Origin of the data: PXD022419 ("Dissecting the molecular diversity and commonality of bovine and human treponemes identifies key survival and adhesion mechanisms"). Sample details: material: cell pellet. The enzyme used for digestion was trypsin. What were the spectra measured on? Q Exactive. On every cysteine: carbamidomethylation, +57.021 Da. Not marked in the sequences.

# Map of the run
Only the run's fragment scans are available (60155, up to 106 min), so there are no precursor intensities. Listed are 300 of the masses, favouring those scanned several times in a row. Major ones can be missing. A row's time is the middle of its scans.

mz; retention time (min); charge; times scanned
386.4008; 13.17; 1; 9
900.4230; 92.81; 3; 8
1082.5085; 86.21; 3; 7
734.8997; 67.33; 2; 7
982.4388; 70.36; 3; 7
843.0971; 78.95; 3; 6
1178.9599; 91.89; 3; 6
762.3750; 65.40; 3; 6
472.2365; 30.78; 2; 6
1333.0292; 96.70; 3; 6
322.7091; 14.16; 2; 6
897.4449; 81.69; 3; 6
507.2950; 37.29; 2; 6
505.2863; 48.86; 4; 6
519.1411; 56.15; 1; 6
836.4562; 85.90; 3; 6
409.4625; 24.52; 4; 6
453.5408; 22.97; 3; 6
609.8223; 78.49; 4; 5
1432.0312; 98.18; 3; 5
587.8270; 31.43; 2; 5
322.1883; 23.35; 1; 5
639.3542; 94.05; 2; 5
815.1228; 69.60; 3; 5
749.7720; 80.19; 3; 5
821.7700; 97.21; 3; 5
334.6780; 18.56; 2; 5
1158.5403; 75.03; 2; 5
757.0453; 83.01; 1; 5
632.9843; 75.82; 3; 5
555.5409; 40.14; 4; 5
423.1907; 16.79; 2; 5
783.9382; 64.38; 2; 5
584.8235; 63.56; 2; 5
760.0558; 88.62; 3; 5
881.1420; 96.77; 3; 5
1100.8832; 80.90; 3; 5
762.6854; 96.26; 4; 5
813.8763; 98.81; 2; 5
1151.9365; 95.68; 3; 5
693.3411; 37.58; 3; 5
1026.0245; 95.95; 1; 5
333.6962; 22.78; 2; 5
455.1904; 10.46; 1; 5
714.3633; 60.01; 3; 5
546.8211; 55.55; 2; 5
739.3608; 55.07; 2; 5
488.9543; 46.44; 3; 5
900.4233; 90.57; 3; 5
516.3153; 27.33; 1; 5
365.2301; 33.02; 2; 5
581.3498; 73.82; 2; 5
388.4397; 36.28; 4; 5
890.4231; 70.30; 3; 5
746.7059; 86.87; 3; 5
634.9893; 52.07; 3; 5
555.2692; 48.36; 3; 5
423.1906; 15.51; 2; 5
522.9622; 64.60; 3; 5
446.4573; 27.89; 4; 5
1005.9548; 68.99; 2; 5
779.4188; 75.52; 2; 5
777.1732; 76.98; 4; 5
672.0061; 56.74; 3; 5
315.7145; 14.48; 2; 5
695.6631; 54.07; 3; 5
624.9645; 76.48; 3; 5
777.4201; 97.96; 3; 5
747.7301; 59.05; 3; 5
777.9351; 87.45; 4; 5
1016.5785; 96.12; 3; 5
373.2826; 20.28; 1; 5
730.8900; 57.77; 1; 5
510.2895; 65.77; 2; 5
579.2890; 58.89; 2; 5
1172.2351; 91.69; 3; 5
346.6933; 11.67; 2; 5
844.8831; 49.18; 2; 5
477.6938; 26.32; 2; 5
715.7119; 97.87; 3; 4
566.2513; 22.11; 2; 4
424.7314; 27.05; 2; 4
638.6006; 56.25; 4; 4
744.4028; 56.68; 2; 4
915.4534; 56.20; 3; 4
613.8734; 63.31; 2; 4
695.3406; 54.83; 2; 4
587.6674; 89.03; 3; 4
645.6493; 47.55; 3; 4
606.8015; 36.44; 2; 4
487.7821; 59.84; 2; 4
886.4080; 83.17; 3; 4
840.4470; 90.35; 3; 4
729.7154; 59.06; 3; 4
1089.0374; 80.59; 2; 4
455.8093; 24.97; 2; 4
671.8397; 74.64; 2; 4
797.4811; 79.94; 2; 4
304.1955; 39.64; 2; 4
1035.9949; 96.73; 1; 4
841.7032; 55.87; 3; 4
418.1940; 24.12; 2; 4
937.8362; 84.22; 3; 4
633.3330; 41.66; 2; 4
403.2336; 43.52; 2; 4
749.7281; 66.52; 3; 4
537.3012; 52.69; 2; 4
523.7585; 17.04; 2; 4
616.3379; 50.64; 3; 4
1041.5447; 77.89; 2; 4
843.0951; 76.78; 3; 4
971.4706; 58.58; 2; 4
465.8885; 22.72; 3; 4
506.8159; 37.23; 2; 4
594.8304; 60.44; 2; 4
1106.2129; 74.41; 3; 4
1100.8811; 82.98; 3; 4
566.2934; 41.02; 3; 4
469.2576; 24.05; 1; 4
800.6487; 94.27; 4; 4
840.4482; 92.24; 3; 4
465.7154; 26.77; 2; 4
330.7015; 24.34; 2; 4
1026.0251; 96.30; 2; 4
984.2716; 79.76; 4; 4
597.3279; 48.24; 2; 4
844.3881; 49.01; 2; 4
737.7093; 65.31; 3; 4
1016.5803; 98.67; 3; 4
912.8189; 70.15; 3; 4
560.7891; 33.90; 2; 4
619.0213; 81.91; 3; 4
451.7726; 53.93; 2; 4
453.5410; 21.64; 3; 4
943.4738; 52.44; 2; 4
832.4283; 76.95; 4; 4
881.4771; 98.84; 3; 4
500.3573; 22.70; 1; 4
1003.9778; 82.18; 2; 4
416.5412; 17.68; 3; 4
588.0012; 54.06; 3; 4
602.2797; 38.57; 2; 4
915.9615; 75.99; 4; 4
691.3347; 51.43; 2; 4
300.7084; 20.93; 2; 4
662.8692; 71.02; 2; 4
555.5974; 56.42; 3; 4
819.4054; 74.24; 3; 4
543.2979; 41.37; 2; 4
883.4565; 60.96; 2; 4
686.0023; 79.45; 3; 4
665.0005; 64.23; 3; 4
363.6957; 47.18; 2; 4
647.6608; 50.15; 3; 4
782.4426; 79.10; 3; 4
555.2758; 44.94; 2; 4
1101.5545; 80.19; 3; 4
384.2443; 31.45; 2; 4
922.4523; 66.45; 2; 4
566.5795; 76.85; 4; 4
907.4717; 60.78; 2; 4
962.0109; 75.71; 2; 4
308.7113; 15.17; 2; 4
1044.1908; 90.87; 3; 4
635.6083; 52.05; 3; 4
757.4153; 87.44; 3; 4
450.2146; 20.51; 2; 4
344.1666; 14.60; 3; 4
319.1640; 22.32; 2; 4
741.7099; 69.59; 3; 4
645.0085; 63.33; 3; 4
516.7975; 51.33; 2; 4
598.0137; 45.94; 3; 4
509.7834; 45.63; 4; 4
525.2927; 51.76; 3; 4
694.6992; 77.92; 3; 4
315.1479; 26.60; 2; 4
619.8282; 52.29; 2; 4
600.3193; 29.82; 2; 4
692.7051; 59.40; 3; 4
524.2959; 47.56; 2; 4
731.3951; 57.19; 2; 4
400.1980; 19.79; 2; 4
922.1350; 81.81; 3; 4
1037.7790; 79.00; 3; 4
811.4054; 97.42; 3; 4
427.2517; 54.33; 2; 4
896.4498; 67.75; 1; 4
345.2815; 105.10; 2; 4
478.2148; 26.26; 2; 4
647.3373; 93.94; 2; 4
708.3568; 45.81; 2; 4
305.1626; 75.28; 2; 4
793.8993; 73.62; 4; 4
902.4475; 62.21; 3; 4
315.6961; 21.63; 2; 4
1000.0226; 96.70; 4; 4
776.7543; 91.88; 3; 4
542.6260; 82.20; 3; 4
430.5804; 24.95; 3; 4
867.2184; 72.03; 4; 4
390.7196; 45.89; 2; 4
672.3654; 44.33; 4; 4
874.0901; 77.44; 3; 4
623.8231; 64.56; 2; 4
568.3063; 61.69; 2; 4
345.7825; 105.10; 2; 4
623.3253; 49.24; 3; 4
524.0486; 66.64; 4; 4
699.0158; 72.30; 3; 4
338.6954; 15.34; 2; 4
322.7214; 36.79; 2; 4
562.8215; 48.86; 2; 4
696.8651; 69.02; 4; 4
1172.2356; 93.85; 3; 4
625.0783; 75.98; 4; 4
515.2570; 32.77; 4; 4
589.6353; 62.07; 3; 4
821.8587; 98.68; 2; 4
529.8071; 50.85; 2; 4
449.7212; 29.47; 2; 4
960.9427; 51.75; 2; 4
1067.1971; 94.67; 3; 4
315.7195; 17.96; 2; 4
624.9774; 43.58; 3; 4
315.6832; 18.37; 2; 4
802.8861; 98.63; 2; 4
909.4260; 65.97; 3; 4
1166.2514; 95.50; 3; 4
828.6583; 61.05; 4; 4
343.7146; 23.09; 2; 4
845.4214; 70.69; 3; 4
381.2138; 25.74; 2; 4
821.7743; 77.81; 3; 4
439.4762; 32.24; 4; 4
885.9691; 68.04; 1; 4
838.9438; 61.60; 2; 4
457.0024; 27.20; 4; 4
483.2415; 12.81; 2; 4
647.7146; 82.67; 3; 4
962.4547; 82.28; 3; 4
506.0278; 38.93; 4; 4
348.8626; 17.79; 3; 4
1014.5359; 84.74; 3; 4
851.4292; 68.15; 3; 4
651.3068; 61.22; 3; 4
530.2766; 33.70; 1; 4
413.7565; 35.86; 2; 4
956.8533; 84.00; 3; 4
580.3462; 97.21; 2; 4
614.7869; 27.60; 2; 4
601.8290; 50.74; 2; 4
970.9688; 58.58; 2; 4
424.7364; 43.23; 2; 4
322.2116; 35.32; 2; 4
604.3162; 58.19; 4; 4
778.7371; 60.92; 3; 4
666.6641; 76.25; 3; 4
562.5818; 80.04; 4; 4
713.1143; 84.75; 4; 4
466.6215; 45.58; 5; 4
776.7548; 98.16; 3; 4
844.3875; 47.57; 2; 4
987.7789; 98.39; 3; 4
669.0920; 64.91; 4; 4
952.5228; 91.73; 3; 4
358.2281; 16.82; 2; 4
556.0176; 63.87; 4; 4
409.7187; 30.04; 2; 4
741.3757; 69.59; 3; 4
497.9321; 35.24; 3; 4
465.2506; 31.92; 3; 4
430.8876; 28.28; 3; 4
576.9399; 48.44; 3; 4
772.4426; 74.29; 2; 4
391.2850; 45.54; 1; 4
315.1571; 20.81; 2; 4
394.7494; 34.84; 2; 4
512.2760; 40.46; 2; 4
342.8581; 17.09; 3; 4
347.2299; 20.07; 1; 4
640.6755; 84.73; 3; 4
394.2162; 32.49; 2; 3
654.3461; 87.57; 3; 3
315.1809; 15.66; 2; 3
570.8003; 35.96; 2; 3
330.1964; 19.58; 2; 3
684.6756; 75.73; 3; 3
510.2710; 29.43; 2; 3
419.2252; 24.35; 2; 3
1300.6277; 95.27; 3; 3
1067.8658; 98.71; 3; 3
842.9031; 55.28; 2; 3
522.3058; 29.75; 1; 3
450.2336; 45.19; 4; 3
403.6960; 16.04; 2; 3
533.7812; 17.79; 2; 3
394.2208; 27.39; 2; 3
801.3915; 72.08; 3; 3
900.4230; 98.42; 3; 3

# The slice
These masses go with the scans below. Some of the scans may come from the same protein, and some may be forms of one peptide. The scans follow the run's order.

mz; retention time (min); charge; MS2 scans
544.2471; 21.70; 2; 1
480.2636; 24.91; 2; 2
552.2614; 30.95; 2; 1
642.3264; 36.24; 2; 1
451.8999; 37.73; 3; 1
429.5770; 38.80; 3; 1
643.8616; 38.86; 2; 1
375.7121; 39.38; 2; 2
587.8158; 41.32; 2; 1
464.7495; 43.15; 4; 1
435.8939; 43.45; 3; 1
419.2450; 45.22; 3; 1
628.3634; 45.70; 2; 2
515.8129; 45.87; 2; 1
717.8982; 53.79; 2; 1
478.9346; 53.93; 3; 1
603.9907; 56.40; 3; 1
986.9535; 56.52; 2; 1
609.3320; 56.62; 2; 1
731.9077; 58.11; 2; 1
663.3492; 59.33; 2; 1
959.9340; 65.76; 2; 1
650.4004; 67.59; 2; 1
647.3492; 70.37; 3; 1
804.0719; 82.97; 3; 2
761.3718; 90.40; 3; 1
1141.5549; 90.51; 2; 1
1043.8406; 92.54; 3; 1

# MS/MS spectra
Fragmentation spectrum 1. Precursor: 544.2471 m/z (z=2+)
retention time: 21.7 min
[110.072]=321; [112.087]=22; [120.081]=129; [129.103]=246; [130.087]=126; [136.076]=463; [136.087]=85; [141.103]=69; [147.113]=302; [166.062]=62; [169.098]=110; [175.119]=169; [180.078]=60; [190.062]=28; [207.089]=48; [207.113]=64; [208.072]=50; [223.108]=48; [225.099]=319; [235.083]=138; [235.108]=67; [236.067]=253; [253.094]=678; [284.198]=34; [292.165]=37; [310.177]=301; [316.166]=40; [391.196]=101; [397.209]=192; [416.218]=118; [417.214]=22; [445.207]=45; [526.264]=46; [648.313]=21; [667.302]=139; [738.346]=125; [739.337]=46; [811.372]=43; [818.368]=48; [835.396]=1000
Peak identities:
| m/z | ion |
|---|---|
| 175.12 | y1 |
| 391.20 | y3 |
| 667.30 | y5 |
| 738.35 | y6 |
| 835.40 | y7 |
| 253.09 | b2 |
| 818.37 | y7-NH3 |
| 235.08 | b2-H2O |
| 225.10 | a2 |
| 141.10 | internal PA-CO |
| 169.10 | internal PA |
| 316.17 | internal PAF |
| 445.21 | internal PAFE |
| 110.07 | H immonium |
| 112.09 | R-NH3 immonium |
| 120.08 | F immonium |
Interpretation: DHPAFESER (0.99)
From: Putative threonine synthase (FUT82_09745, A0A0B7GSZ3, Treponema phagedenis)

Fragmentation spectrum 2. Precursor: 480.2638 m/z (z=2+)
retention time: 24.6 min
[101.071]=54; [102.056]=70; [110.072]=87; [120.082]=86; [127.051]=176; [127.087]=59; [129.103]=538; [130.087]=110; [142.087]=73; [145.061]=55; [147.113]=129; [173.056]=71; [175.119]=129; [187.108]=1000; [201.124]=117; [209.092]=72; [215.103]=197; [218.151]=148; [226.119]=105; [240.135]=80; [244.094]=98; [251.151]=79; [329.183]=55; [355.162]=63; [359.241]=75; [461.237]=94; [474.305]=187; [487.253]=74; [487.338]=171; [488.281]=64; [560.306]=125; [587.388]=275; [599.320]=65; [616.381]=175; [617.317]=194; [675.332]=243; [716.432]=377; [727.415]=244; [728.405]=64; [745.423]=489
Peak identities:
| m/z | ion |
|---|---|
| 147.11 | y1 |
| 487.34 | y4 |
| 616.38 | y5 |
| 745.42 | y6 |
| 215.10 | b2 |
| 129.10 | y1-H2O |
| 130.09 | y1-NH3 |
| 727.42 | y6-H2O |
| 187.11 | a2 |
| 102.06 | E immonium |
Interpretation: DVEEALRK (0.99)
From: Aminopeptidase P family protein (FUT82_13130, A0A0B7GR24, Treponema phagedenis)

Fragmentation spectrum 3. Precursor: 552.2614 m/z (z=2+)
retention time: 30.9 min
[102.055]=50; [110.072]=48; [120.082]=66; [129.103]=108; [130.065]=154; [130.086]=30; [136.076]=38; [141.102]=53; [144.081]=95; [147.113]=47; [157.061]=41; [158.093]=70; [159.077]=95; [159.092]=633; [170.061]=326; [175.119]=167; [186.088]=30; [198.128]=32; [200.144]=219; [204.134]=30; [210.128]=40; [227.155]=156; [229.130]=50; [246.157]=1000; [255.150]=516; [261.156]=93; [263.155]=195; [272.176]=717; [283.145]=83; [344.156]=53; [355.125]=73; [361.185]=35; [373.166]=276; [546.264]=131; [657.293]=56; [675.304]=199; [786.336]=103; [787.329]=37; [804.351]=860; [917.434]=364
Peak identities:
| m/z | ion |
|---|---|
| 175.12 | y1 |
| 246.16 | y2 |
| 361.19 | y3 |
| 546.26 | y5 |
| 675.30 | y6 |
| 804.35 | y7 |
| 917.43 | y8 |
| 158.09 | y1-NH3 |
| 229.13 | y2-NH3 |
| 344.16 | y3-NH3 |
| 657.29 | y6-H2O |
| 786.34 | y7-H2O |
| 787.33 | y7-NH3 |
| 272.18 | a2 |
| 186.09 | internal NA |
| 102.06 | E immonium |
| 159.09 | W immonium |
Interpretation: WIEENADAR (0.99)
From: Aminopeptidase P family protein (FUT82_13130, A0A0B7GR24, Treponema phagedenis)

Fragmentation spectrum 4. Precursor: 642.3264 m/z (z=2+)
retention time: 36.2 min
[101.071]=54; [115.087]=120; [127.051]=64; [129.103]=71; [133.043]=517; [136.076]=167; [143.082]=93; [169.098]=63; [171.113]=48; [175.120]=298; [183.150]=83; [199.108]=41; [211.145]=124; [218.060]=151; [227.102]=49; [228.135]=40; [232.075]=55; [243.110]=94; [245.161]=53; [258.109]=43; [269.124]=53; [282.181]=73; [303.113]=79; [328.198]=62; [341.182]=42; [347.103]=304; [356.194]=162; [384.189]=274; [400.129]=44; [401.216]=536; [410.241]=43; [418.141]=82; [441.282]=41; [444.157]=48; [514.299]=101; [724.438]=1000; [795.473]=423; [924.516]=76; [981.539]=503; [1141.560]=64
Peak identities:
| m/z | ion |
|---|---|
| 175.12 | y1 |
| 401.22 | y3 |
| 514.30 | y4 |
| 724.44 | y6 |
| 795.47 | y7 |
| 924.52 | y8 |
| 981.54 | y9 |
| 1141.56 | y10 |
| 143.08 | b2 |
| 303.11 | b3 |
| 384.19 | y3-NH3 |
| 115.09 | a2 |
| 169.10 | internal AP |
| 183.15 | internal PI-CO |
| 199.11 | internal PE-CO |
| 211.15 | internal PI |
| 218.06 | internal CG |
| 227.10 | internal PE |
| 232.08 | internal AC |
| 258.11 | internal GEA |
| 282.18 | internal API |
| 347.10 | internal CGE |
| 418.14 | internal ACGE |
| 133.04 | C(cam) immonium |
Interpretation: AACGEAPIIPER (0.99)
From: Putative threonine synthase (FUT82_09745, A0A0B7GSZ3, Treponema phagedenis)

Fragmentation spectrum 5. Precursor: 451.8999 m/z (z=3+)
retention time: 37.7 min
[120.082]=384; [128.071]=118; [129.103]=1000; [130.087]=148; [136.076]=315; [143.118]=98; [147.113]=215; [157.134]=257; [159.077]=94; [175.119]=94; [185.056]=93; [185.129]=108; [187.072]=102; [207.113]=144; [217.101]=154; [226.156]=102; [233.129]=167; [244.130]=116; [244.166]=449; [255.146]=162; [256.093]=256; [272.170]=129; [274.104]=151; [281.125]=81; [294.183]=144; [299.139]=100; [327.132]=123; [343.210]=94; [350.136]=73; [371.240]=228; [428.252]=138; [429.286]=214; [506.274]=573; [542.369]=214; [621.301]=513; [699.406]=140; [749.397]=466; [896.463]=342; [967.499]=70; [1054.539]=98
Peak identities:
| m/z | ion |
|---|---|
| 175.12 | y1 |
| 272.17 | y2 |
| 343.21 | y3 |
| 506.27 | y4 |
| 621.30 | y5 |
| 749.40 | y6 |
| 896.46 | y7 |
| 967.50 | y8 |
| 1054.54 | y9 |
| 185.13 | b2 |
| 255.15 | y2-NH3 |
| 157.13 | a2 |
| 159.08 | internal SA |
| 187.07 | internal AD |
| 256.09 | internal ADS-H2O |
| 274.10 | internal ADS |
| 350.14 | internal DYA |
| 120.08 | F immonium |
| 136.08 | Y immonium |
Interpretation: IADSAFKDYAPR (0.99)
From: Putative threonine synthase (FUT82_09745, A0A0B7GSZ3, Treponema phagedenis)
Likely also present: KDLAITGIIGKPK (3+, m/z 451.96): y1 147.11, b2 244.13, y2 244.17, b4 428.25, y4 429.29, y5 542.37, b7 699.41

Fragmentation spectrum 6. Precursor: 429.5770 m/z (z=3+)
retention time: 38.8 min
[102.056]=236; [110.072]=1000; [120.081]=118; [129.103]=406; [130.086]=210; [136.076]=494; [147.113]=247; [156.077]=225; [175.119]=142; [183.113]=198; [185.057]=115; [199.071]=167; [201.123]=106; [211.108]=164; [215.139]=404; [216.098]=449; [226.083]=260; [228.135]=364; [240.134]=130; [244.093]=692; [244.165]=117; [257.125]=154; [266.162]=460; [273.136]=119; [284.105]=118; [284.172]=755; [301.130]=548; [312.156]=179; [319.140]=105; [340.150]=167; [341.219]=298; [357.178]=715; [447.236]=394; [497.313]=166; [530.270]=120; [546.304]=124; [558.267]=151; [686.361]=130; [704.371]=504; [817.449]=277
Peak identities:
| m/z | ion |
|---|---|
| 147.11 | y1 |
| 284.17 | y2 |
| 447.24 | y3 |
| 546.30 | y4 |
| 704.37 | y6 |
| 817.45 | y7 |
| 228.14 | b2 |
| 357.18 | b3 |
| 129.10 | y1-H2O |
| 130.09 | y1-NH3 |
| 266.16 | y2-H2O |
| 686.36 | y6-H2O |
| 211.11 | b2-NH3 |
| 340.15 | b3-NH3 |
| 183.11 | internal TV-H2O |
| 201.12 | internal TV |
| 216.10 | internal NE-CO |
| 226.08 | internal NE-H2O |
| 244.09 | internal NE |
| 273.14 | internal YH-CO |
| 301.13 | internal YH |
| 102.06 | E immonium |
| 110.07 | H immonium |
| 136.08 | Y immonium |
Interpretation: INEIIGTVYHK (0.99)
From: Putative threonine synthase (FUT82_09745, A0A0B7GSZ3, Treponema phagedenis)

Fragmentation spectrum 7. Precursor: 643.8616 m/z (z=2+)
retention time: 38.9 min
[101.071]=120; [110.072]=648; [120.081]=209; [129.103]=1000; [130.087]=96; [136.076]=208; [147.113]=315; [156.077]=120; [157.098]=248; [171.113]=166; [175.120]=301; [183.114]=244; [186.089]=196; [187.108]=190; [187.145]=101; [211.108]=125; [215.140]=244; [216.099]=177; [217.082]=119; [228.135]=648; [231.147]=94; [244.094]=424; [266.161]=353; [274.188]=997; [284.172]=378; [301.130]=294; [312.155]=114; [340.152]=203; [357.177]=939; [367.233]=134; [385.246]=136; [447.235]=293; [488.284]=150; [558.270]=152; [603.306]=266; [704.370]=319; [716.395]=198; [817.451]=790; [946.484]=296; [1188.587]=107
The same neutral mass as scan 6, at another charge and at about the same time. Recurring here: scan 6's b2, b3, y1, y2, y3, y6 and y7.
Peak identities:
| m/z | ion |
|---|---|
| 147.11 | y1 |
| 284.17 | y2 |
| 447.24 | y3 |
| 704.37 | y6 |
| 817.45 | y7 |
| 228.14 | b2 |
| 357.18 | b3 |
| 129.10 | y1-H2O |
| 130.09 | y1-NH3 |
| 266.16 | y2-H2O |
| 211.11 | b2-NH3 |
| 340.15 | b3-NH3 |
| 171.11 | internal IG |
| 216.10 | internal NE-CO |
| 244.09 | internal NE |
| 301.13 | internal YH |
| 385.25 | internal IIGT |
| 110.07 | H immonium |
| 136.08 | Y immonium |
Interpretation: INEIIGTVYHK (0.99)
From: Putative threonine synthase (FUT82_09745, A0A0B7GSZ3, Treponema phagedenis)
Likely also present: VGGQETIDVDVR (2+, m/z 644.33): b2 157.10, y1 175.12, y2 274.19, y4 488.28, y5 603.31, y6 716.40, y8 946.48, y11 1188.59

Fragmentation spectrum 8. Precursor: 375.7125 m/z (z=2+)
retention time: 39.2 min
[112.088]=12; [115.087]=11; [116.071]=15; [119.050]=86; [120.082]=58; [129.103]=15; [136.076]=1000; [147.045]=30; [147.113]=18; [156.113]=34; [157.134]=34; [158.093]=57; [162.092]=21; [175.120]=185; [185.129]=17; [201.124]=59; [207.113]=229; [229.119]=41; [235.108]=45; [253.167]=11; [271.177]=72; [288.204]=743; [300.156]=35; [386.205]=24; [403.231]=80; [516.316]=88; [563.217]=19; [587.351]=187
Peak identities:
| m/z | ion |
|---|---|
| 147.11 | y1 |
| 516.32 | y5 |
| 587.35 | y6 |
| 235.11 | b2 |
| 129.10 | y1-H2O |
| 207.11 | a2 |
| 136.08 | Y immonium |
Interpretation: YAGKSPK (0.85)
From: a variant or close relative of Aminopeptidase P family protein (FUT82_13130, A0A0B7GR24, Treponema phagedenis)

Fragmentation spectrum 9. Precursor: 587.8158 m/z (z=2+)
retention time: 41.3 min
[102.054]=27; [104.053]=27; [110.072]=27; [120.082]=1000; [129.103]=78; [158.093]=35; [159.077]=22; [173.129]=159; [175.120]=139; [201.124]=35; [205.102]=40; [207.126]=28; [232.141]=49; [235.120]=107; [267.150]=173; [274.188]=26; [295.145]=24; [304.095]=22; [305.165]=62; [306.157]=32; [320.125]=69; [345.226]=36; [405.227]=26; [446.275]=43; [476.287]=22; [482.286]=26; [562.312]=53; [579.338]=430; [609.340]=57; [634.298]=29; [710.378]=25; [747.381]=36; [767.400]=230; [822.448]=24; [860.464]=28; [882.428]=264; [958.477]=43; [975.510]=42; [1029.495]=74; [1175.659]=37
Peak identities:
| m/z | ion |
|---|---|
| 175.12 | y1 |
| 232.14 | y2 |
| 634.30 | y5 |
| 747.38 | y6 |
| 860.46 | y7 |
| 158.09 | y1-NH3 |
Interpretation: DKALLWTDGR (0.80) or DKAILWTDGR (0.10)
I/L variants: identical fragment masses.
From: Aminopeptidase P family protein (FUT82_13130, A0A0B7GR24, Treponema phagedenis)
Likely also present: FFDGMPHAVR (2+, m/z 588.79): y2 274.19, b2 295.15, y3 345.23, y4 482.29, y5 579.34, y6 710.38, y7 767.40, y8 882.43, y9 1029.50

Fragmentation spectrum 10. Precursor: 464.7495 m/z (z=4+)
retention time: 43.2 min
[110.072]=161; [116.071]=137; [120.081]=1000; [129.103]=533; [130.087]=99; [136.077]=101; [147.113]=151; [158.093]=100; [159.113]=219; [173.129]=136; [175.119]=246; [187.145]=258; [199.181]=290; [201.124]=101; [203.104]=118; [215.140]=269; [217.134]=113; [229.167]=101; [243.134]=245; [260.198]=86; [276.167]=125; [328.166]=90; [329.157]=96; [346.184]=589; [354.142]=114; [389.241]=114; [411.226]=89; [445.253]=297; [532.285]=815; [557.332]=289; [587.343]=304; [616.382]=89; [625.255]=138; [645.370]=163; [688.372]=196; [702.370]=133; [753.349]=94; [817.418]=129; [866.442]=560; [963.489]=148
Peak identities:
| m/z | ion |
|---|---|
| 175.12 | y1 |
| 346.18 | y3 |
| 445.25 | y4 |
| 532.29 | y5 |
| 645.37 | y6 |
| 866.44 | b8 |
| 963.49 | b9 |
| 158.09 | y1-NH3 |
| 329.16 | y3-NH3 |
| 173.13 | internal LS-CO |
| 187.15 | internal TL-CO |
| 201.12 | internal LS |
| 215.14 | internal TL |
| 354.14 | internal DTH |
| 110.07 | H immonium |
| 120.08 | F immonium |
Interpretation: LKDTHVGDPFTLSVGNR (0.90)
From: Flagellar motor switch protein FliM (fliM, A0A0B7GXU4, Treponema phagedenis)

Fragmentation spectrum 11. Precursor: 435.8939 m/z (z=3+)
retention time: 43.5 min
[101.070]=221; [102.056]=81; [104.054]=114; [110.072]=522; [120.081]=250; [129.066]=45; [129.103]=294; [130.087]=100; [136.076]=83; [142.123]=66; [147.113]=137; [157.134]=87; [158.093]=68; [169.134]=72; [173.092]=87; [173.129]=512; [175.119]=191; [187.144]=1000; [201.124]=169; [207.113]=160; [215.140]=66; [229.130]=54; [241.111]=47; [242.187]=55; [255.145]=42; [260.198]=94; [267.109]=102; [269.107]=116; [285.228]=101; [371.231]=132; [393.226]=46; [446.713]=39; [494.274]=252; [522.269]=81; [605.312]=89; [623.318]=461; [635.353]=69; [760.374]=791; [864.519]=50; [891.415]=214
Peak identities:
| m/z | ion |
|---|---|
| 175.12 | y1 |
| 393.23 | y3 |
| 494.27 | y4 |
| 623.32 | y5 |
| 760.37 | y6 |
| 891.42 | y7 |
| 215.14 | b2 |
| 158.09 | y1-NH3 |
| 229.13 | y2-NH3 |
| 605.31 | y5-H2O |
| 187.14 | a2 |
| 173.13 | internal LS-CO |
| 201.12 | internal LS |
| 241.11 | internal MH-CO |
| 267.11 | internal HE |
| 269.11 | internal MH |
| 102.06 | E immonium |
| 104.05 | M immonium |
| 110.07 | H immonium |
| 120.08 | F immonium |
Interpretation: TLSLMHETFAR (0.99)
From: Flagellar motor switch protein FliM (fliM, A0A0B7GXU4, Treponema phagedenis)

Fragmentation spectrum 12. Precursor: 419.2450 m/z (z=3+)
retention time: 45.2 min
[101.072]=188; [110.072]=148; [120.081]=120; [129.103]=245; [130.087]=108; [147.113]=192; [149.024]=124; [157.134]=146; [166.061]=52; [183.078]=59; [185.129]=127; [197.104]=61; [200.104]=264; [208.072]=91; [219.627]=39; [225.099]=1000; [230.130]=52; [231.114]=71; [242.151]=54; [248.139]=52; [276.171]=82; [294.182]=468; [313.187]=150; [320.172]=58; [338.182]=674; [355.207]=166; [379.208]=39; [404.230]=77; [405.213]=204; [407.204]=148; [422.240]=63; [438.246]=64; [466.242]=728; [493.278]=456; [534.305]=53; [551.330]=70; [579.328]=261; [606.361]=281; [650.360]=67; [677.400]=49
Peak identities:
| m/z | ion |
|---|---|
| 147.11 | y1 |
| 294.18 | y2 |
| 422.24 | y3 |
| 493.28 | y4 |
| 606.36 | y5 |
| 677.40 | y6 |
| 225.10 | b2 |
| 338.18 | b3 |
| 466.24 | b4 |
| 579.33 | b5 |
| 650.36 | b6 |
| 129.10 | y1-H2O |
| 130.09 | y1-NH3 |
| 276.17 | y2-H2O |
| 404.23 | y3-H2O |
| 405.21 | y3-NH3 |
| 320.17 | b3-H2O |
| 197.10 | a2 |
| 438.25 | a4 |
| 551.33 | a5 |
| 157.13 | internal LA-CO |
| 185.13 | internal LA |
| 200.10 | internal AQ |
| 242.15 | internal IQ |
| 313.19 | internal QLA |
| 379.21 | internal HIQ |
| 101.07 | Q immonium |
| 110.07 | H immonium |
| 120.08 | F immonium |
Interpretation: SHIQLAIAQFK (0.99)
From: Aminopeptidase P family protein (FUT82_13130, A0A0B7GR24, Treponema phagedenis)

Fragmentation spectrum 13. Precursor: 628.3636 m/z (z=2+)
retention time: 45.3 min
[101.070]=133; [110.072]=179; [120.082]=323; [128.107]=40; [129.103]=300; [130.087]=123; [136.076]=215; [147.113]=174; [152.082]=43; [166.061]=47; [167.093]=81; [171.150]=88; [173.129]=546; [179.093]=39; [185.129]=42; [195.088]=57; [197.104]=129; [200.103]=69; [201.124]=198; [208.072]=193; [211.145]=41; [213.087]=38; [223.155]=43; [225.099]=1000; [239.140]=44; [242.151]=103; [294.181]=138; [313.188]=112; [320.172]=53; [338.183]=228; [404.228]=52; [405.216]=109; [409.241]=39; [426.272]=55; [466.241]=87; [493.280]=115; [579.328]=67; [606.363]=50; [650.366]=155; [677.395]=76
The same neutral mass as scan 12, in a different charge state and at about the same time. Shared peaks include scan 12's b4, b5, b6, y1, y2, y4, y5 and y6.
Peak identities:
| m/z | ion |
|---|---|
| 147.11 | y1 |
| 294.18 | y2 |
| 493.28 | y4 |
| 606.36 | y5 |
| 677.40 | y6 |
| 225.10 | b2 |
| 338.18 | b3 |
| 466.24 | b4 |
| 579.33 | b5 |
| 650.37 | b6 |
| 129.10 | y1-H2O |
| 130.09 | y1-NH3 |
| 404.23 | y3-H2O |
| 405.22 | y3-NH3 |
| 320.17 | b3-H2O |
| 197.10 | a2 |
| 185.13 | internal LA |
| 200.10 | internal AQ |
| 242.15 | internal IQ |
| 313.19 | internal QLA |
| 426.27 | internal IQLA |
| 101.07 | Q immonium |
| 110.07 | H immonium |
| 120.08 | F immonium |
Interpretation: SHIQLAIAQFK (0.99)
From: Aminopeptidase P family protein (FUT82_13130, A0A0B7GR24, Treponema phagedenis)

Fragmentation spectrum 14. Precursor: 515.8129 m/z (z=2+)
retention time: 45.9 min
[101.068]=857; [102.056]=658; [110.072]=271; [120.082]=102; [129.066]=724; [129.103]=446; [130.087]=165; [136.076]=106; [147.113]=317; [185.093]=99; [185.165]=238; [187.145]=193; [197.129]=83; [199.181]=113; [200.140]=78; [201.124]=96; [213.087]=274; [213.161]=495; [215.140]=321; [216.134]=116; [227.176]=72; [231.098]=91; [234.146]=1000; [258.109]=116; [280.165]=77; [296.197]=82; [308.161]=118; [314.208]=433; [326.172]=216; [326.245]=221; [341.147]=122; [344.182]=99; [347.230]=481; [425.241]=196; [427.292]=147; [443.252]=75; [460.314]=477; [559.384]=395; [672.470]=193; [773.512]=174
Peak identities:
| m/z | ion |
|---|---|
| 147.11 | y1 |
| 234.15 | y2 |
| 347.23 | y3 |
| 460.31 | y4 |
| 559.38 | y5 |
| 672.47 | y6 |
| 773.51 | y7 |
| 129.07 | b2 |
| 258.11 | b3 |
| 129.10 | y1-H2O |
| 130.09 | y1-NH3 |
| 216.13 | y2-H2O |
| 341.15 | b4-H2O |
| 185.17 | internal LV-CO |
| 187.15 | internal TL-CO |
| 197.13 | internal TL-H2O |
| 199.18 | internal LI-CO |
| 201.12 | internal IS |
| 213.09 | internal ET-H2O |
| 213.16 | internal LV |
| 215.14 | internal TL |
| 227.18 | internal LI |
| 231.10 | internal ET |
| 296.20 | internal TLV-H2O |
| 314.21 | internal TLV |
| 326.17 | internal ETL-H2O |
| 326.25 | internal LVL |
| 344.18 | internal ETL |
| 427.29 | internal TLVL |
| 443.25 | internal ETLV |
| 102.06 | E immonium |
Interpretation: GAETLVLISK (0.99)
From: Putative threonine synthase (FUT82_09745, A0A0B7GSZ3, Treponema phagedenis)

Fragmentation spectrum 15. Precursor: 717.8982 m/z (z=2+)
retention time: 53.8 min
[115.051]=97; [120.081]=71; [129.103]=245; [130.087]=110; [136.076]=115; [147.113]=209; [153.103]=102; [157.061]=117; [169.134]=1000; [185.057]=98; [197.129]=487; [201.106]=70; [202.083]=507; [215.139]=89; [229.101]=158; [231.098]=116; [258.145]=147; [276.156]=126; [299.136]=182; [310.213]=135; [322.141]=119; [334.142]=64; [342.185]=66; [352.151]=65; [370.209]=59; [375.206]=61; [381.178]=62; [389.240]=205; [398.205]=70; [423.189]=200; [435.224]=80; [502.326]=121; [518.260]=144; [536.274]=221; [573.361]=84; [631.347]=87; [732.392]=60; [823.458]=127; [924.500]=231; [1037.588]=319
Peak identities:
| m/z | ion |
|---|---|
| 147.11 | y1 |
| 276.16 | y2 |
| 389.24 | y3 |
| 502.33 | y4 |
| 573.36 | y5 |
| 823.46 | y7 |
| 924.50 | y8 |
| 1037.59 | y9 |
| 202.08 | b2 |
| 299.14 | b3 |
| 398.21 | b4 |
| 129.10 | y1-H2O |
| 130.09 | y1-NH3 |
| 258.15 | y2-H2O |
| 185.06 | b2-NH3 |
| 381.18 | b4-NH3 |
| 370.21 | a4 |
| 169.13 | internal PV-CO |
| 197.13 | internal PV |
| 215.14 | internal LT |
| 310.21 | internal PVL |
| 322.14 | internal SYA |
| 334.14 | internal TSY-H2O |
| 352.15 | internal TSY |
| 423.19 | internal TSYA |
| 435.22 | internal SYAI |
| 136.08 | Y immonium |
Interpretation: SNPVLTSYAIIEK (0.99)
From: Aminopeptidase P family protein (FUT82_13130, A0A0B7GR24, Treponema phagedenis)

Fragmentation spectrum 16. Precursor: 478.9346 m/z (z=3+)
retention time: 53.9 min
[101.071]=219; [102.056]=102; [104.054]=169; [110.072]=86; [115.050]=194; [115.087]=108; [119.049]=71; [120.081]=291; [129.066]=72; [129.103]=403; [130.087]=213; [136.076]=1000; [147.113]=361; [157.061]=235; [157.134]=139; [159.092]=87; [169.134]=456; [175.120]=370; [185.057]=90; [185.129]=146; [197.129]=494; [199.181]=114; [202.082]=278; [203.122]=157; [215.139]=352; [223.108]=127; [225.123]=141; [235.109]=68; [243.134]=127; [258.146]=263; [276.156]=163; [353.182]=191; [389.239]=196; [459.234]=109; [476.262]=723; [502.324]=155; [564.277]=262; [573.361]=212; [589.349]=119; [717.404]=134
Same neutral mass as scan 15, in a different charge state and at about the same time. Recurring here: scan 15's b2, y1, y2, y3, y4 and y5.
Peak identities:
| m/z | ion |
|---|---|
| 147.11 | y1 |
| 276.16 | y2 |
| 389.24 | y3 |
| 502.32 | y4 |
| 573.36 | y5 |
| 202.08 | b2 |
| 129.10 | y1-H2O |
| 130.09 | y1-NH3 |
| 258.15 | y2-H2O |
| 185.06 | b2-NH3 |
| 102.06 | E immonium |
| 136.08 | Y immonium |
Interpretation: SNPVLTSYAIIEK (0.99)
From: Aminopeptidase P family protein (FUT82_13130, A0A0B7GR24, Treponema phagedenis)

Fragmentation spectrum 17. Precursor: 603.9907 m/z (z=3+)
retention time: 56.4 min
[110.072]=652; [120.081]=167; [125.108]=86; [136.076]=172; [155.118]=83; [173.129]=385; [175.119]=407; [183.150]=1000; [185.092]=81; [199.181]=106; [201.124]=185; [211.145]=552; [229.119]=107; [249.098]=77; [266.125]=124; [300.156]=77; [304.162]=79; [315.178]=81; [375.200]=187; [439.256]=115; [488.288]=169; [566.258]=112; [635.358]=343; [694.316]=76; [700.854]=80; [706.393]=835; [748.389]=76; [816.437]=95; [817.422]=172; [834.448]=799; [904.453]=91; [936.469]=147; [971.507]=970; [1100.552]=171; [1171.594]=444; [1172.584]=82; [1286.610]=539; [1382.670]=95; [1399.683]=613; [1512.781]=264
Peak identities:
| m/z | ion |
|---|---|
| 175.12 | y1 |
| 304.16 | y2 |
| 375.20 | y3 |
| 488.29 | y4 |
| 635.36 | y5 |
| 706.39 | y6 |
| 834.45 | y7 |
| 971.51 | y8 |
| 1100.55 | y9 |
| 1171.59 | y10 |
| 1286.61 | y11 |
| 1512.78 | y13 |
| 201.12 | b2 |
| 816.44 | y7-H2O |
| 817.42 | y7-NH3 |
| 1382.67 | y12-NH3 |
| 748.39 | y13-NH3++ |
| 173.13 | a2 |
| 183.15 | internal PL-CO |
| 185.09 | internal SP |
| 211.15 | internal PL |
| 229.12 | internal LD |
| 266.13 | internal HQ |
| 300.16 | internal LDA |
| 439.26 | internal PLLD |
| 110.07 | H immonium |
| 120.08 | F immonium |
Interpretation: LSPLLDAEHQAFLAER (0.99)
From: Aminopeptidase P family protein (FUT82_13130, A0A0B7GR24, Treponema phagedenis)

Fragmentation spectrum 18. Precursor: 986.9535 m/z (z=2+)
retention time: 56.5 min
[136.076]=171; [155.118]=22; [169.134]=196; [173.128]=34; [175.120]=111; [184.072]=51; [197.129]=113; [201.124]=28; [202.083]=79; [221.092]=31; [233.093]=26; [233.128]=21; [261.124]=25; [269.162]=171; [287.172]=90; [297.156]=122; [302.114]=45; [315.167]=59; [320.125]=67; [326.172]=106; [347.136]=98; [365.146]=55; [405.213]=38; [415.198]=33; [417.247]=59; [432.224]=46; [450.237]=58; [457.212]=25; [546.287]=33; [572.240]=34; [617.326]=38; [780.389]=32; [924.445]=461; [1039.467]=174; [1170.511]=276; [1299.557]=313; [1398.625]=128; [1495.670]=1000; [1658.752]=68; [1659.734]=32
Peak identities:
| m/z | ion |
|---|---|
| 175.12 | y1 |
| 417.25 | y3 |
| 546.29 | y4 |
| 617.33 | y5 |
| 780.39 | y6 |
| 924.45 | y8 |
| 1039.47 | y9 |
| 1170.51 | y10 |
| 1299.56 | y11 |
| 1398.63 | y12 |
| 1495.67 | y13 |
| 1658.75 | y14 |
| 202.08 | b3 |
| 315.17 | b4 |
| 184.07 | b3-H2O |
| 297.16 | b4-H2O |
| 287.17 | a4 |
| 169.13 | internal PV-CO |
| 173.13 | internal SI-CO |
| 197.13 | internal PV |
| 201.12 | internal SI |
| 233.13 | internal YP-CO |
| 261.12 | internal YP |
| 326.17 | internal PVE |
| 457.21 | internal PVEM |
| 572.24 | internal PVEMD |
| 136.08 | Y immonium |
Interpretation: GGSIYPVEMDGSYAEIER (0.99)
From: Putative threonine synthase (FUT82_09745, A0A0B7GSZ3, Treponema phagedenis)

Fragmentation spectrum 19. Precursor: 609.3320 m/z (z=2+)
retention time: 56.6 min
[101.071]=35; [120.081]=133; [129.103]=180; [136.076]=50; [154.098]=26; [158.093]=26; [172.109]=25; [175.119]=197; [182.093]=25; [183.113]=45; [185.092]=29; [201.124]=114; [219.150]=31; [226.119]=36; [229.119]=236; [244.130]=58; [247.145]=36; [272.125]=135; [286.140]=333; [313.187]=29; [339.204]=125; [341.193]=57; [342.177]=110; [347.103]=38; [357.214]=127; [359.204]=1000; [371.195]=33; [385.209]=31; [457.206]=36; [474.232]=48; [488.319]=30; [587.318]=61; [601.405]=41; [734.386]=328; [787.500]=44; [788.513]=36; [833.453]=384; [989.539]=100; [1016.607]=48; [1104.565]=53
Peak identities:
| m/z | ion |
|---|---|
| 175.12 | y1 |
| 359.20 | y3 |
| 474.23 | y4 |
| 587.32 | y5 |
| 734.39 | y6 |
| 833.45 | y7 |
| 989.54 | y9 |
| 1104.57 | y10 |
| 229.12 | b2 |
| 286.14 | b3 |
| 385.21 | b4 |
| 158.09 | y1-NH3 |
| 341.19 | y3-H2O |
| 342.18 | y3-NH3 |
| 457.21 | y4-NH3 |
| 201.12 | a2 |
| 357.21 | a4 |
| 185.09 | internal PS |
| 219.15 | internal VF-CO |
| 247.15 | internal VF |
| 272.13 | internal DGV |
| 371.20 | internal DGVV |
| 120.08 | F immonium |
Interpretation: LDGVVFIDPSR (0.99)
From: Aminopeptidase P family protein (FUT82_13130, A0A0B7GR24, Treponema phagedenis)

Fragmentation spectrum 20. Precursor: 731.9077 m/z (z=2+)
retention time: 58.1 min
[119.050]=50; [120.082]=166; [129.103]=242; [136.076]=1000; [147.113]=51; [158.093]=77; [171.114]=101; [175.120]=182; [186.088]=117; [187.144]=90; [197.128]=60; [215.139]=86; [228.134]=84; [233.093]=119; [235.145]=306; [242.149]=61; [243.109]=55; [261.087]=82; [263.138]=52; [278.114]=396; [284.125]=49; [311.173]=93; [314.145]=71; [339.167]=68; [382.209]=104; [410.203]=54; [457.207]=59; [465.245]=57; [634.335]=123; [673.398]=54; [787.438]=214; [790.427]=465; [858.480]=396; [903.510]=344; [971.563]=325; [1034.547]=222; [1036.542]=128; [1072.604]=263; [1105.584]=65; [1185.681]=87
Peak identities:
| m/z | ion |
|---|---|
| 175.12 | y1 |
| 673.40 | y6 |
| 787.44 | y7 |
| 858.48 | y8 |
| 971.56 | y9 |
| 1072.60 | y10 |
| 1185.68 | y11 |
| 278.11 | b2 |
| 158.09 | y1-NH3 |
| 261.09 | b2-NH3 |
| 186.09 | internal AN |
| 187.14 | internal LT-CO |
| 197.13 | internal LT-H2O |
| 215.14 | internal LT |
| 228.13 | internal NL |
| 136.08 | Y immonium |
Interpretation: YNLTLANTINIGR (0.99)
From: Putative threonine synthase (FUT82_09745, A0A0B7GSZ3, Treponema phagedenis)
Likely also present: LGANAMLGVSMAVAR (2+, m/z 730.89): b2 171.11, b3 242.15, y6 634.34, y8 790.43, y9 903.51, y10 1034.55, y11 1105.58

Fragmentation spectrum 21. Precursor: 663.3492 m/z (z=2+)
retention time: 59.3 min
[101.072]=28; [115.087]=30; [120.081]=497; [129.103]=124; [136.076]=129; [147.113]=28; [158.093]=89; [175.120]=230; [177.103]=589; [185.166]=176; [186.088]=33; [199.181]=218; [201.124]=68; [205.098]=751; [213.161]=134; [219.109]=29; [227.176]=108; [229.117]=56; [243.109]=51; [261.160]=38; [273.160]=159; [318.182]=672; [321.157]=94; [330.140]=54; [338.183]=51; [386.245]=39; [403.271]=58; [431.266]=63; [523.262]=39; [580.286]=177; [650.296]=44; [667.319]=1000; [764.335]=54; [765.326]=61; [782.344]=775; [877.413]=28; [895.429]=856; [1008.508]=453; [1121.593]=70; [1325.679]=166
Peak identities:
| m/z | ion |
|---|---|
| 175.12 | y1 |
| 338.18 | y2 |
| 523.26 | y4 |
| 580.29 | y5 |
| 667.32 | y6 |
| 782.34 | y7 |
| 895.43 | y8 |
| 1008.51 | y9 |
| 1121.59 | y10 |
| 205.10 | b2 |
| 318.18 | b3 |
| 431.27 | b4 |
| 158.09 | y1-NH3 |
| 321.16 | y2-NH3 |
| 650.30 | y6-NH3 |
| 764.34 | y7-H2O |
| 877.41 | y8-H2O |
| 177.10 | a2 |
| 403.27 | a4 |
| 1325.68 | parent |
| 186.09 | internal GQ |
| 199.18 | internal LL-CO |
| 201.12 | internal LD-CO |
| 227.18 | internal LL |
| 229.12 | internal LD |
| 243.11 | internal GGQ |
| 261.16 | internal FL |
| 330.14 | internal SGGQ |
| 101.07 | Q immonium |
| 120.08 | F immonium |
| 136.08 | Y immonium |
Interpretation: GFLLLDSGGQYR (0.99)
From: Aminopeptidase P family protein (FUT82_13130, A0A0B7GR24, Treponema phagedenis)

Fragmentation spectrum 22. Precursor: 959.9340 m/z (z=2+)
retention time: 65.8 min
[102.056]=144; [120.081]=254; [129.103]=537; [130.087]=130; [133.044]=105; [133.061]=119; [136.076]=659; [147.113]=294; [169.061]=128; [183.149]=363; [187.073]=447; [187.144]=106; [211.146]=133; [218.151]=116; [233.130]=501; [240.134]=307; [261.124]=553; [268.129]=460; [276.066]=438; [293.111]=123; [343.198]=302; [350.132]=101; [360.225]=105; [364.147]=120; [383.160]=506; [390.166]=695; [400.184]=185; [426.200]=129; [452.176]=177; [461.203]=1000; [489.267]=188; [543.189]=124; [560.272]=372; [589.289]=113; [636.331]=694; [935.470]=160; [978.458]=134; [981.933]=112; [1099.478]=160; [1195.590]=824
Peak identities:
| m/z | ion |
|---|---|
| 147.11 | y1 |
| 218.15 | y2 |
| 360.23 | y4 |
| 489.27 | y5 |
| 636.33 | y6 |
| 935.47 | y9 |
| 1195.59 | y11 |
| 187.07 | b2 |
| 129.10 | y1-H2O |
| 130.09 | y1-NH3 |
| 343.20 | y4-NH3 |
| 589.29 | y11-H2O++ |
| 169.06 | b2-H2O |
| 268.13 | b3-H2O |
| 383.16 | b4-H2O |
| 543.19 | b5-H2O |
| 102.06 | a1 |
| 233.13 | internal YP-CO |
| 261.12 | internal YP |
| 276.07 | internal DC |
| 293.11 | internal YE |
| 390.17 | internal PYE |
| 461.20 | internal PYEA |
| 560.27 | internal PYEAV |
| 120.08 | F immonium |
| 133.04 | C(cam) immonium |
| 136.08 | Y immonium |
Interpretation: EGVDCYPYEAVFEAAAK (0.99)
From: Aminopeptidase P family protein (FUT82_13130, A0A0B7GR24, Treponema phagedenis)

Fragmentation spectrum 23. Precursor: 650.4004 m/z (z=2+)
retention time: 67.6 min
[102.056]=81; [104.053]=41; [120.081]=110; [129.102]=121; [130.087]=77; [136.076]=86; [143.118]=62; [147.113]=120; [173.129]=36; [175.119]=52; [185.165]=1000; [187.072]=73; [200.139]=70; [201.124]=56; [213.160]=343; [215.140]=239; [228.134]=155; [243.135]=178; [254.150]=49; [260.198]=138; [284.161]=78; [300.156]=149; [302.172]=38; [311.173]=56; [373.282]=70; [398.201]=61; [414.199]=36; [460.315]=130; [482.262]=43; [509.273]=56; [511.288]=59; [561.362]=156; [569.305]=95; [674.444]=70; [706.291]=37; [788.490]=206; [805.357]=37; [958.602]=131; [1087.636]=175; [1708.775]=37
Peak identities:
| m/z | ion |
|---|---|
| 147.11 | y1 |
| 260.20 | y2 |
| 373.28 | y3 |
| 460.32 | y4 |
| 561.36 | y5 |
| 674.44 | y6 |
| 788.49 | y7 |
| 958.60 | y9 |
| 1087.64 | y10 |
| 213.16 | b2 |
| 129.10 | y1-H2O |
| 130.09 | y1-NH3 |
| 185.17 | a2 |
| 173.13 | internal SI-CO |
| 187.07 | internal EG |
| 200.14 | internal IN-CO |
| 201.12 | internal SI |
| 215.14 | internal LT |
| 228.13 | internal IN |
| 243.14 | internal LE |
| 284.16 | internal LTS-H2O |
| 300.16 | internal LEG |
| 302.17 | internal LTS |
| 414.20 | internal EGIN |
| 102.06 | E immonium |
Interpretation: VLEGINLTSILK (0.99)
From: Aminopeptidase P family protein (FUT82_13130, A0A0B7GR24, Treponema phagedenis)

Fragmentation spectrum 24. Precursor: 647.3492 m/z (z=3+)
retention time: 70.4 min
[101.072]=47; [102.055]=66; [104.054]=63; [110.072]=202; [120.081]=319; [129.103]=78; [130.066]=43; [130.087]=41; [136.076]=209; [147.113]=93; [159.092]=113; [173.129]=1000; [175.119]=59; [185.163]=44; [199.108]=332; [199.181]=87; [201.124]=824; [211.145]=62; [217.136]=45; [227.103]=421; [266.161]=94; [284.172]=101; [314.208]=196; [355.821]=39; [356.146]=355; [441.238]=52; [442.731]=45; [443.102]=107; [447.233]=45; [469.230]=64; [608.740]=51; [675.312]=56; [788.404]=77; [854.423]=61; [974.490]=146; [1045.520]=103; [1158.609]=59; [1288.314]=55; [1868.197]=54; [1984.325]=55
Peak identities:
| m/z | ion |
|---|---|
| 147.11 | y1 |
| 284.17 | y2 |
| 447.23 | y3 |
| 675.31 | y5 |
| 788.40 | y6 |
| 974.49 | y7 |
| 1045.52 | y8 |
| 1158.61 | y9 |
| 201.12 | b2 |
| 314.21 | b3 |
| 129.10 | y1-H2O |
| 130.09 | y1-NH3 |
| 266.16 | y2-H2O |
| 173.13 | a2 |
| 199.11 | internal PE-CO |
| 211.15 | internal LP |
| 227.10 | internal PE |
| 356.15 | internal PEE |
| 469.23 | internal LPEE |
| 102.06 | E immonium |
| 110.07 | H immonium |
| 136.08 | Y immonium |
| 159.09 | W immonium |
Interpretation: SLLLPEELAWLNNYHK (0.99)
From: Aminopeptidase P family protein (FUT82_13130, A0A0B7GR24, Treponema phagedenis)

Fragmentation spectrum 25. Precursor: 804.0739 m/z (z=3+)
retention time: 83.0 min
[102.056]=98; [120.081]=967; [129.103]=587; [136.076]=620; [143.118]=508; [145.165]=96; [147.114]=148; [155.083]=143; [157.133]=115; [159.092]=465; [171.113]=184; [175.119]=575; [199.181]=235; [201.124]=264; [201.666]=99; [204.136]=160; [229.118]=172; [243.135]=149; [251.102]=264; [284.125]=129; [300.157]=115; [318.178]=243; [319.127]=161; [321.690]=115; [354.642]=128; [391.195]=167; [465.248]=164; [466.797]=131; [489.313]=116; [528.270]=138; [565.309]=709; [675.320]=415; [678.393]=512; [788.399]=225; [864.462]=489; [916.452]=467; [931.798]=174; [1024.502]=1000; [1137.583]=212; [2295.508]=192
Peak identities:
| m/z | ion |
|---|---|
| 175.12 | y1 |
| 565.31 | y4 |
| 678.39 | y5 |
| 864.46 | y6 |
| 1024.50 | y7 |
| 1137.58 | y8 |
| 675.32 | b6 |
| 788.40 | b7 |
| 916.45 | b9 |
| 143.12 | internal IG-CO |
| 171.11 | internal IG |
| 201.12 | internal TV |
| 229.12 | internal DI |
| 243.14 | internal LE |
| 391.20 | internal LYN |
| 102.06 | E immonium |
| 136.08 | Y immonium |
| 159.09 | W immonium |
Interpretation: KCDATVIGALEDICWLYNIR (0.90)
From: Aminopeptidase P family protein (FUT82_13130, A0A0B7GR24, Treponema phagedenis)

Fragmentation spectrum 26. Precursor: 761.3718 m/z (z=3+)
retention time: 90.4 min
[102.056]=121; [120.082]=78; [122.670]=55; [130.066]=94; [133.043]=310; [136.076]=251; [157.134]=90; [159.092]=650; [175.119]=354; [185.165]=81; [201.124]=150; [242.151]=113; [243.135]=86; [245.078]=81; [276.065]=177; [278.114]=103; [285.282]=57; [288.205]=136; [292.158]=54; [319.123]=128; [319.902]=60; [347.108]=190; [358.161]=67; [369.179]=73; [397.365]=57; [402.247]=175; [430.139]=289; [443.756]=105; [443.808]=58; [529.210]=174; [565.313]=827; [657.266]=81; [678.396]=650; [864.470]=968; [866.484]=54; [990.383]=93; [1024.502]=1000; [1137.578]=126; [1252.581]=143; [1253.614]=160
Relative to scan 25, this peptide measures about 128.11 Da lighter. Recurring here: scan 25's y1, y4, y5, y6, y7 and y8.
Peak identities:
| m/z | ion |
|---|---|
| 175.12 | y1 |
| 288.21 | y2 |
| 402.25 | y3 |
| 565.31 | y4 |
| 678.40 | y5 |
| 864.47 | y6 |
| 1024.50 | y7 |
| 1137.58 | y8 |
| 276.07 | b2 |
| 347.11 | b3 |
| 430.14 | b4-H2O |
| 529.21 | b5-H2O |
| 133.04 | a1 |
| 201.12 | internal TV |
| 242.15 | internal IGA |
| 243.14 | internal LE |
| 245.08 | internal ED |
| 278.11 | internal YN |
| 358.16 | internal LED |
| 102.06 | E immonium |
| 136.08 | Y immonium |
| 159.09 | W immonium |
Interpretation: CDATVIGALEDICWLYNIR (0.99)
From: Aminopeptidase P family protein (FUT82_13130, A0A0B7GR24, Treponema phagedenis)

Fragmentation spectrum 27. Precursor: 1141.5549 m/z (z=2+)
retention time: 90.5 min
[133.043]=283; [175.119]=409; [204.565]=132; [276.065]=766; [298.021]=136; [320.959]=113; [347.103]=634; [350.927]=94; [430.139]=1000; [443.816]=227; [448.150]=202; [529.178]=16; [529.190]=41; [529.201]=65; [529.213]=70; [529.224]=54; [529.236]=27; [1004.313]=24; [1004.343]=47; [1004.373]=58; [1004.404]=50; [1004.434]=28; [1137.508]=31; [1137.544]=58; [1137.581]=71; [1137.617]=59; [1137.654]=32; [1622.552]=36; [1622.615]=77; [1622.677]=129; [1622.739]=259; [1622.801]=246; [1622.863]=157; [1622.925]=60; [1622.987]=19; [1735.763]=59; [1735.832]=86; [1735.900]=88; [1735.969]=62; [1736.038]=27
The same neutral mass as scan 26, in a different charge state and at about the same time. The peaks in common include scan 26's b2, b3, y1 and y8.
Peak identities:
| m/z | ion |
|---|---|
| 175.12 | y1 |
| 1137.58 | y8 |
| 1622.80 | y13 |
| 1735.90 | y14 |
| 276.07 | b2 |
| 347.10 | b3 |
| 448.15 | b4 |
| 430.14 | b4-H2O |
| 529.21 | b5-H2O |
| 133.04 | a1 |
Interpretation: CDATVIGALEDICWLYNIR (0.90)
From: Aminopeptidase P family protein (FUT82_13130, A0A0B7GR24, Treponema phagedenis)

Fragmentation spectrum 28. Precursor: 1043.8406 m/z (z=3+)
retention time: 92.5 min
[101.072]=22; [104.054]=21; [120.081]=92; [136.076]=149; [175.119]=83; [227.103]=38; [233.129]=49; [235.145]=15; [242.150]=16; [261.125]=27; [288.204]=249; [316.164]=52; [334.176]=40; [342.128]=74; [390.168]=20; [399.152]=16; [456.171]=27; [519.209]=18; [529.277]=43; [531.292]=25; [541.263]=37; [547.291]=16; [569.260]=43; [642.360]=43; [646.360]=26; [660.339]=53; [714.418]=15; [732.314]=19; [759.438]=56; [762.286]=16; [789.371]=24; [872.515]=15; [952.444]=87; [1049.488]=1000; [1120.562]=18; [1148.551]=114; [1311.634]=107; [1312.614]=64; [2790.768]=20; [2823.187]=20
Peak identities:
| m/z | ion |
|---|---|
| 175.12 | y1 |
| 288.20 | y2 |
| 531.29 | y4 |
| 660.34 | y5 |
| 789.37 | y6 |
| 952.44 | y7 |
| 1049.49 | y8 |
| 1148.55 | y9 |
| 1311.63 | y10 |
| 334.18 | b3 |
| 646.36 | b6 |
| 759.44 | b7 |
| 872.52 | b8 |
| 316.16 | b3-H2O |
| 227.10 | internal PE |
| 233.13 | internal PY-CO |
| 242.15 | internal LQ |
| 261.13 | internal PY |
| 342.13 | internal PED |
| 390.17 | internal PYE |
| 399.15 | internal PEDG |
| 456.17 | internal PEDGG |
| 519.21 | internal PYEE |
| 569.26 | internal PEDGGL |
| 101.07 | Q immonium |
| 104.05 | M immonium |
| 120.08 | F immonium |
| 136.08 | Y immonium |
Interpretation: VSFLQALLSCMPEDGGLYVPYEEQDLR (0.99)
From: Putative threonine synthase (FUT82_09745, A0A0B7GSZ3, Treponema phagedenis)

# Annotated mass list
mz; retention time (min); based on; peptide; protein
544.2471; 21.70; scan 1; DHPAFESER; Putative threonine synthase (A0A0B7GSZ3)
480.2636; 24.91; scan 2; DVEEALRK; Aminopeptidase P family protein (A0A0B7GR24)
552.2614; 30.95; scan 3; WIEENADAR; Aminopeptidase P family protein (A0A0B7GR24)
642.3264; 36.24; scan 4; AACGEAPIIPER; Putative threonine synthase (A0A0B7GSZ3)
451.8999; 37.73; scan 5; IADSAFKDYAPR; Putative threonine synthase (A0A0B7GSZ3)
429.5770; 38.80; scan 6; INEIIGTVYHK; Putative threonine synthase (A0A0B7GSZ3)
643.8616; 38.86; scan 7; INEIIGTVYHK; Putative threonine synthase (A0A0B7GSZ3)
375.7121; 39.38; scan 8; YAGKSPK; a variant or close relative of Aminopeptidase P family protein (A0A0B7GR24)
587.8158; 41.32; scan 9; DKALLWTDGR (I or L uncertain); Aminopeptidase P family protein (A0A0B7GR24)
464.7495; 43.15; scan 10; LKDTHVGDPFTLSVGNR; fliM
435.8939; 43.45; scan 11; TLSLMHETFAR; fliM
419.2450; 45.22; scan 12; SHIQLAIAQFK; Aminopeptidase P family protein (A0A0B7GR24)
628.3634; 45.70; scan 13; SHIQLAIAQFK; Aminopeptidase P family protein (A0A0B7GR24)
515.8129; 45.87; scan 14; GAETLVLISK; Putative threonine synthase (A0A0B7GSZ3)
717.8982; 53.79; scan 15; SNPVLTSYAIIEK; Aminopeptidase P family protein (A0A0B7GR24)
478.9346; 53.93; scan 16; SNPVLTSYAIIEK; Aminopeptidase P family protein (A0A0B7GR24)
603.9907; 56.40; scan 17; LSPLLDAEHQAFLAER; Aminopeptidase P family protein (A0A0B7GR24)
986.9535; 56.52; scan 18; GGSIYPVEMDGSYAEIER; Putative threonine synthase (A0A0B7GSZ3)
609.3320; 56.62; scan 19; LDGVVFIDPSR; Aminopeptidase P family protein (A0A0B7GR24)
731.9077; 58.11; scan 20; YNLTLANTINIGR; Putative threonine synthase (A0A0B7GSZ3)
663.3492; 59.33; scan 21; GFLLLDSGGQYR; Aminopeptidase P family protein (A0A0B7GR24)
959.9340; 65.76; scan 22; EGVDCYPYEAVFEAAAK; Aminopeptidase P family protein (A0A0B7GR24)
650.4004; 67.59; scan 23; VLEGINLTSILK; Aminopeptidase P family protein (A0A0B7GR24)
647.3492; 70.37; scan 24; SLLLPEELAWLNNYHK; Aminopeptidase P family protein (A0A0B7GR24)
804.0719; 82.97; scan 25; KCDATVIGALEDICWLYNIR; Aminopeptidase P family protein (A0A0B7GR24)
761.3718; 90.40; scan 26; CDATVIGALEDICWLYNIR; Aminopeptidase P family protein (A0A0B7GR24)
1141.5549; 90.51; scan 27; CDATVIGALEDICWLYNIR; Aminopeptidase P family protein (A0A0B7GR24)
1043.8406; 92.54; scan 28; VSFLQALLSCMPEDGGLYVPYEEQDLR; Putative threonine synthase (A0A0B7GSZ3)

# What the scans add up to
- Scans 1, 4, 5, 6, 7, 14, 18, 20 and 28: 8 peptides of Putative threonine synthase (FUT82_09745, A0A0B7GSZ3, Treponema phagedenis). These scans cover residues 13-39, 75-86, 177-194, 209-221, 339-349, 375-393 and 396-407 of its 437 residues.
- Scans 2, 3, 8, 9, 12, 13, 15, 16, 17, 19, 21, 22, 23, 24, 25, 26 and 27: 14 peptides of Aminopeptidase P family protein (FUT82_13130, A0A0B7GR24, Treponema phagedenis) or of its close relatives.
- Scans 10 and 11: 2 peptides of Flagellar motor switch protein FliM (fliM, A0A0B7GXU4, Treponema phagedenis). These scans cover residues 54-64 and 286-302 of its 344 residues.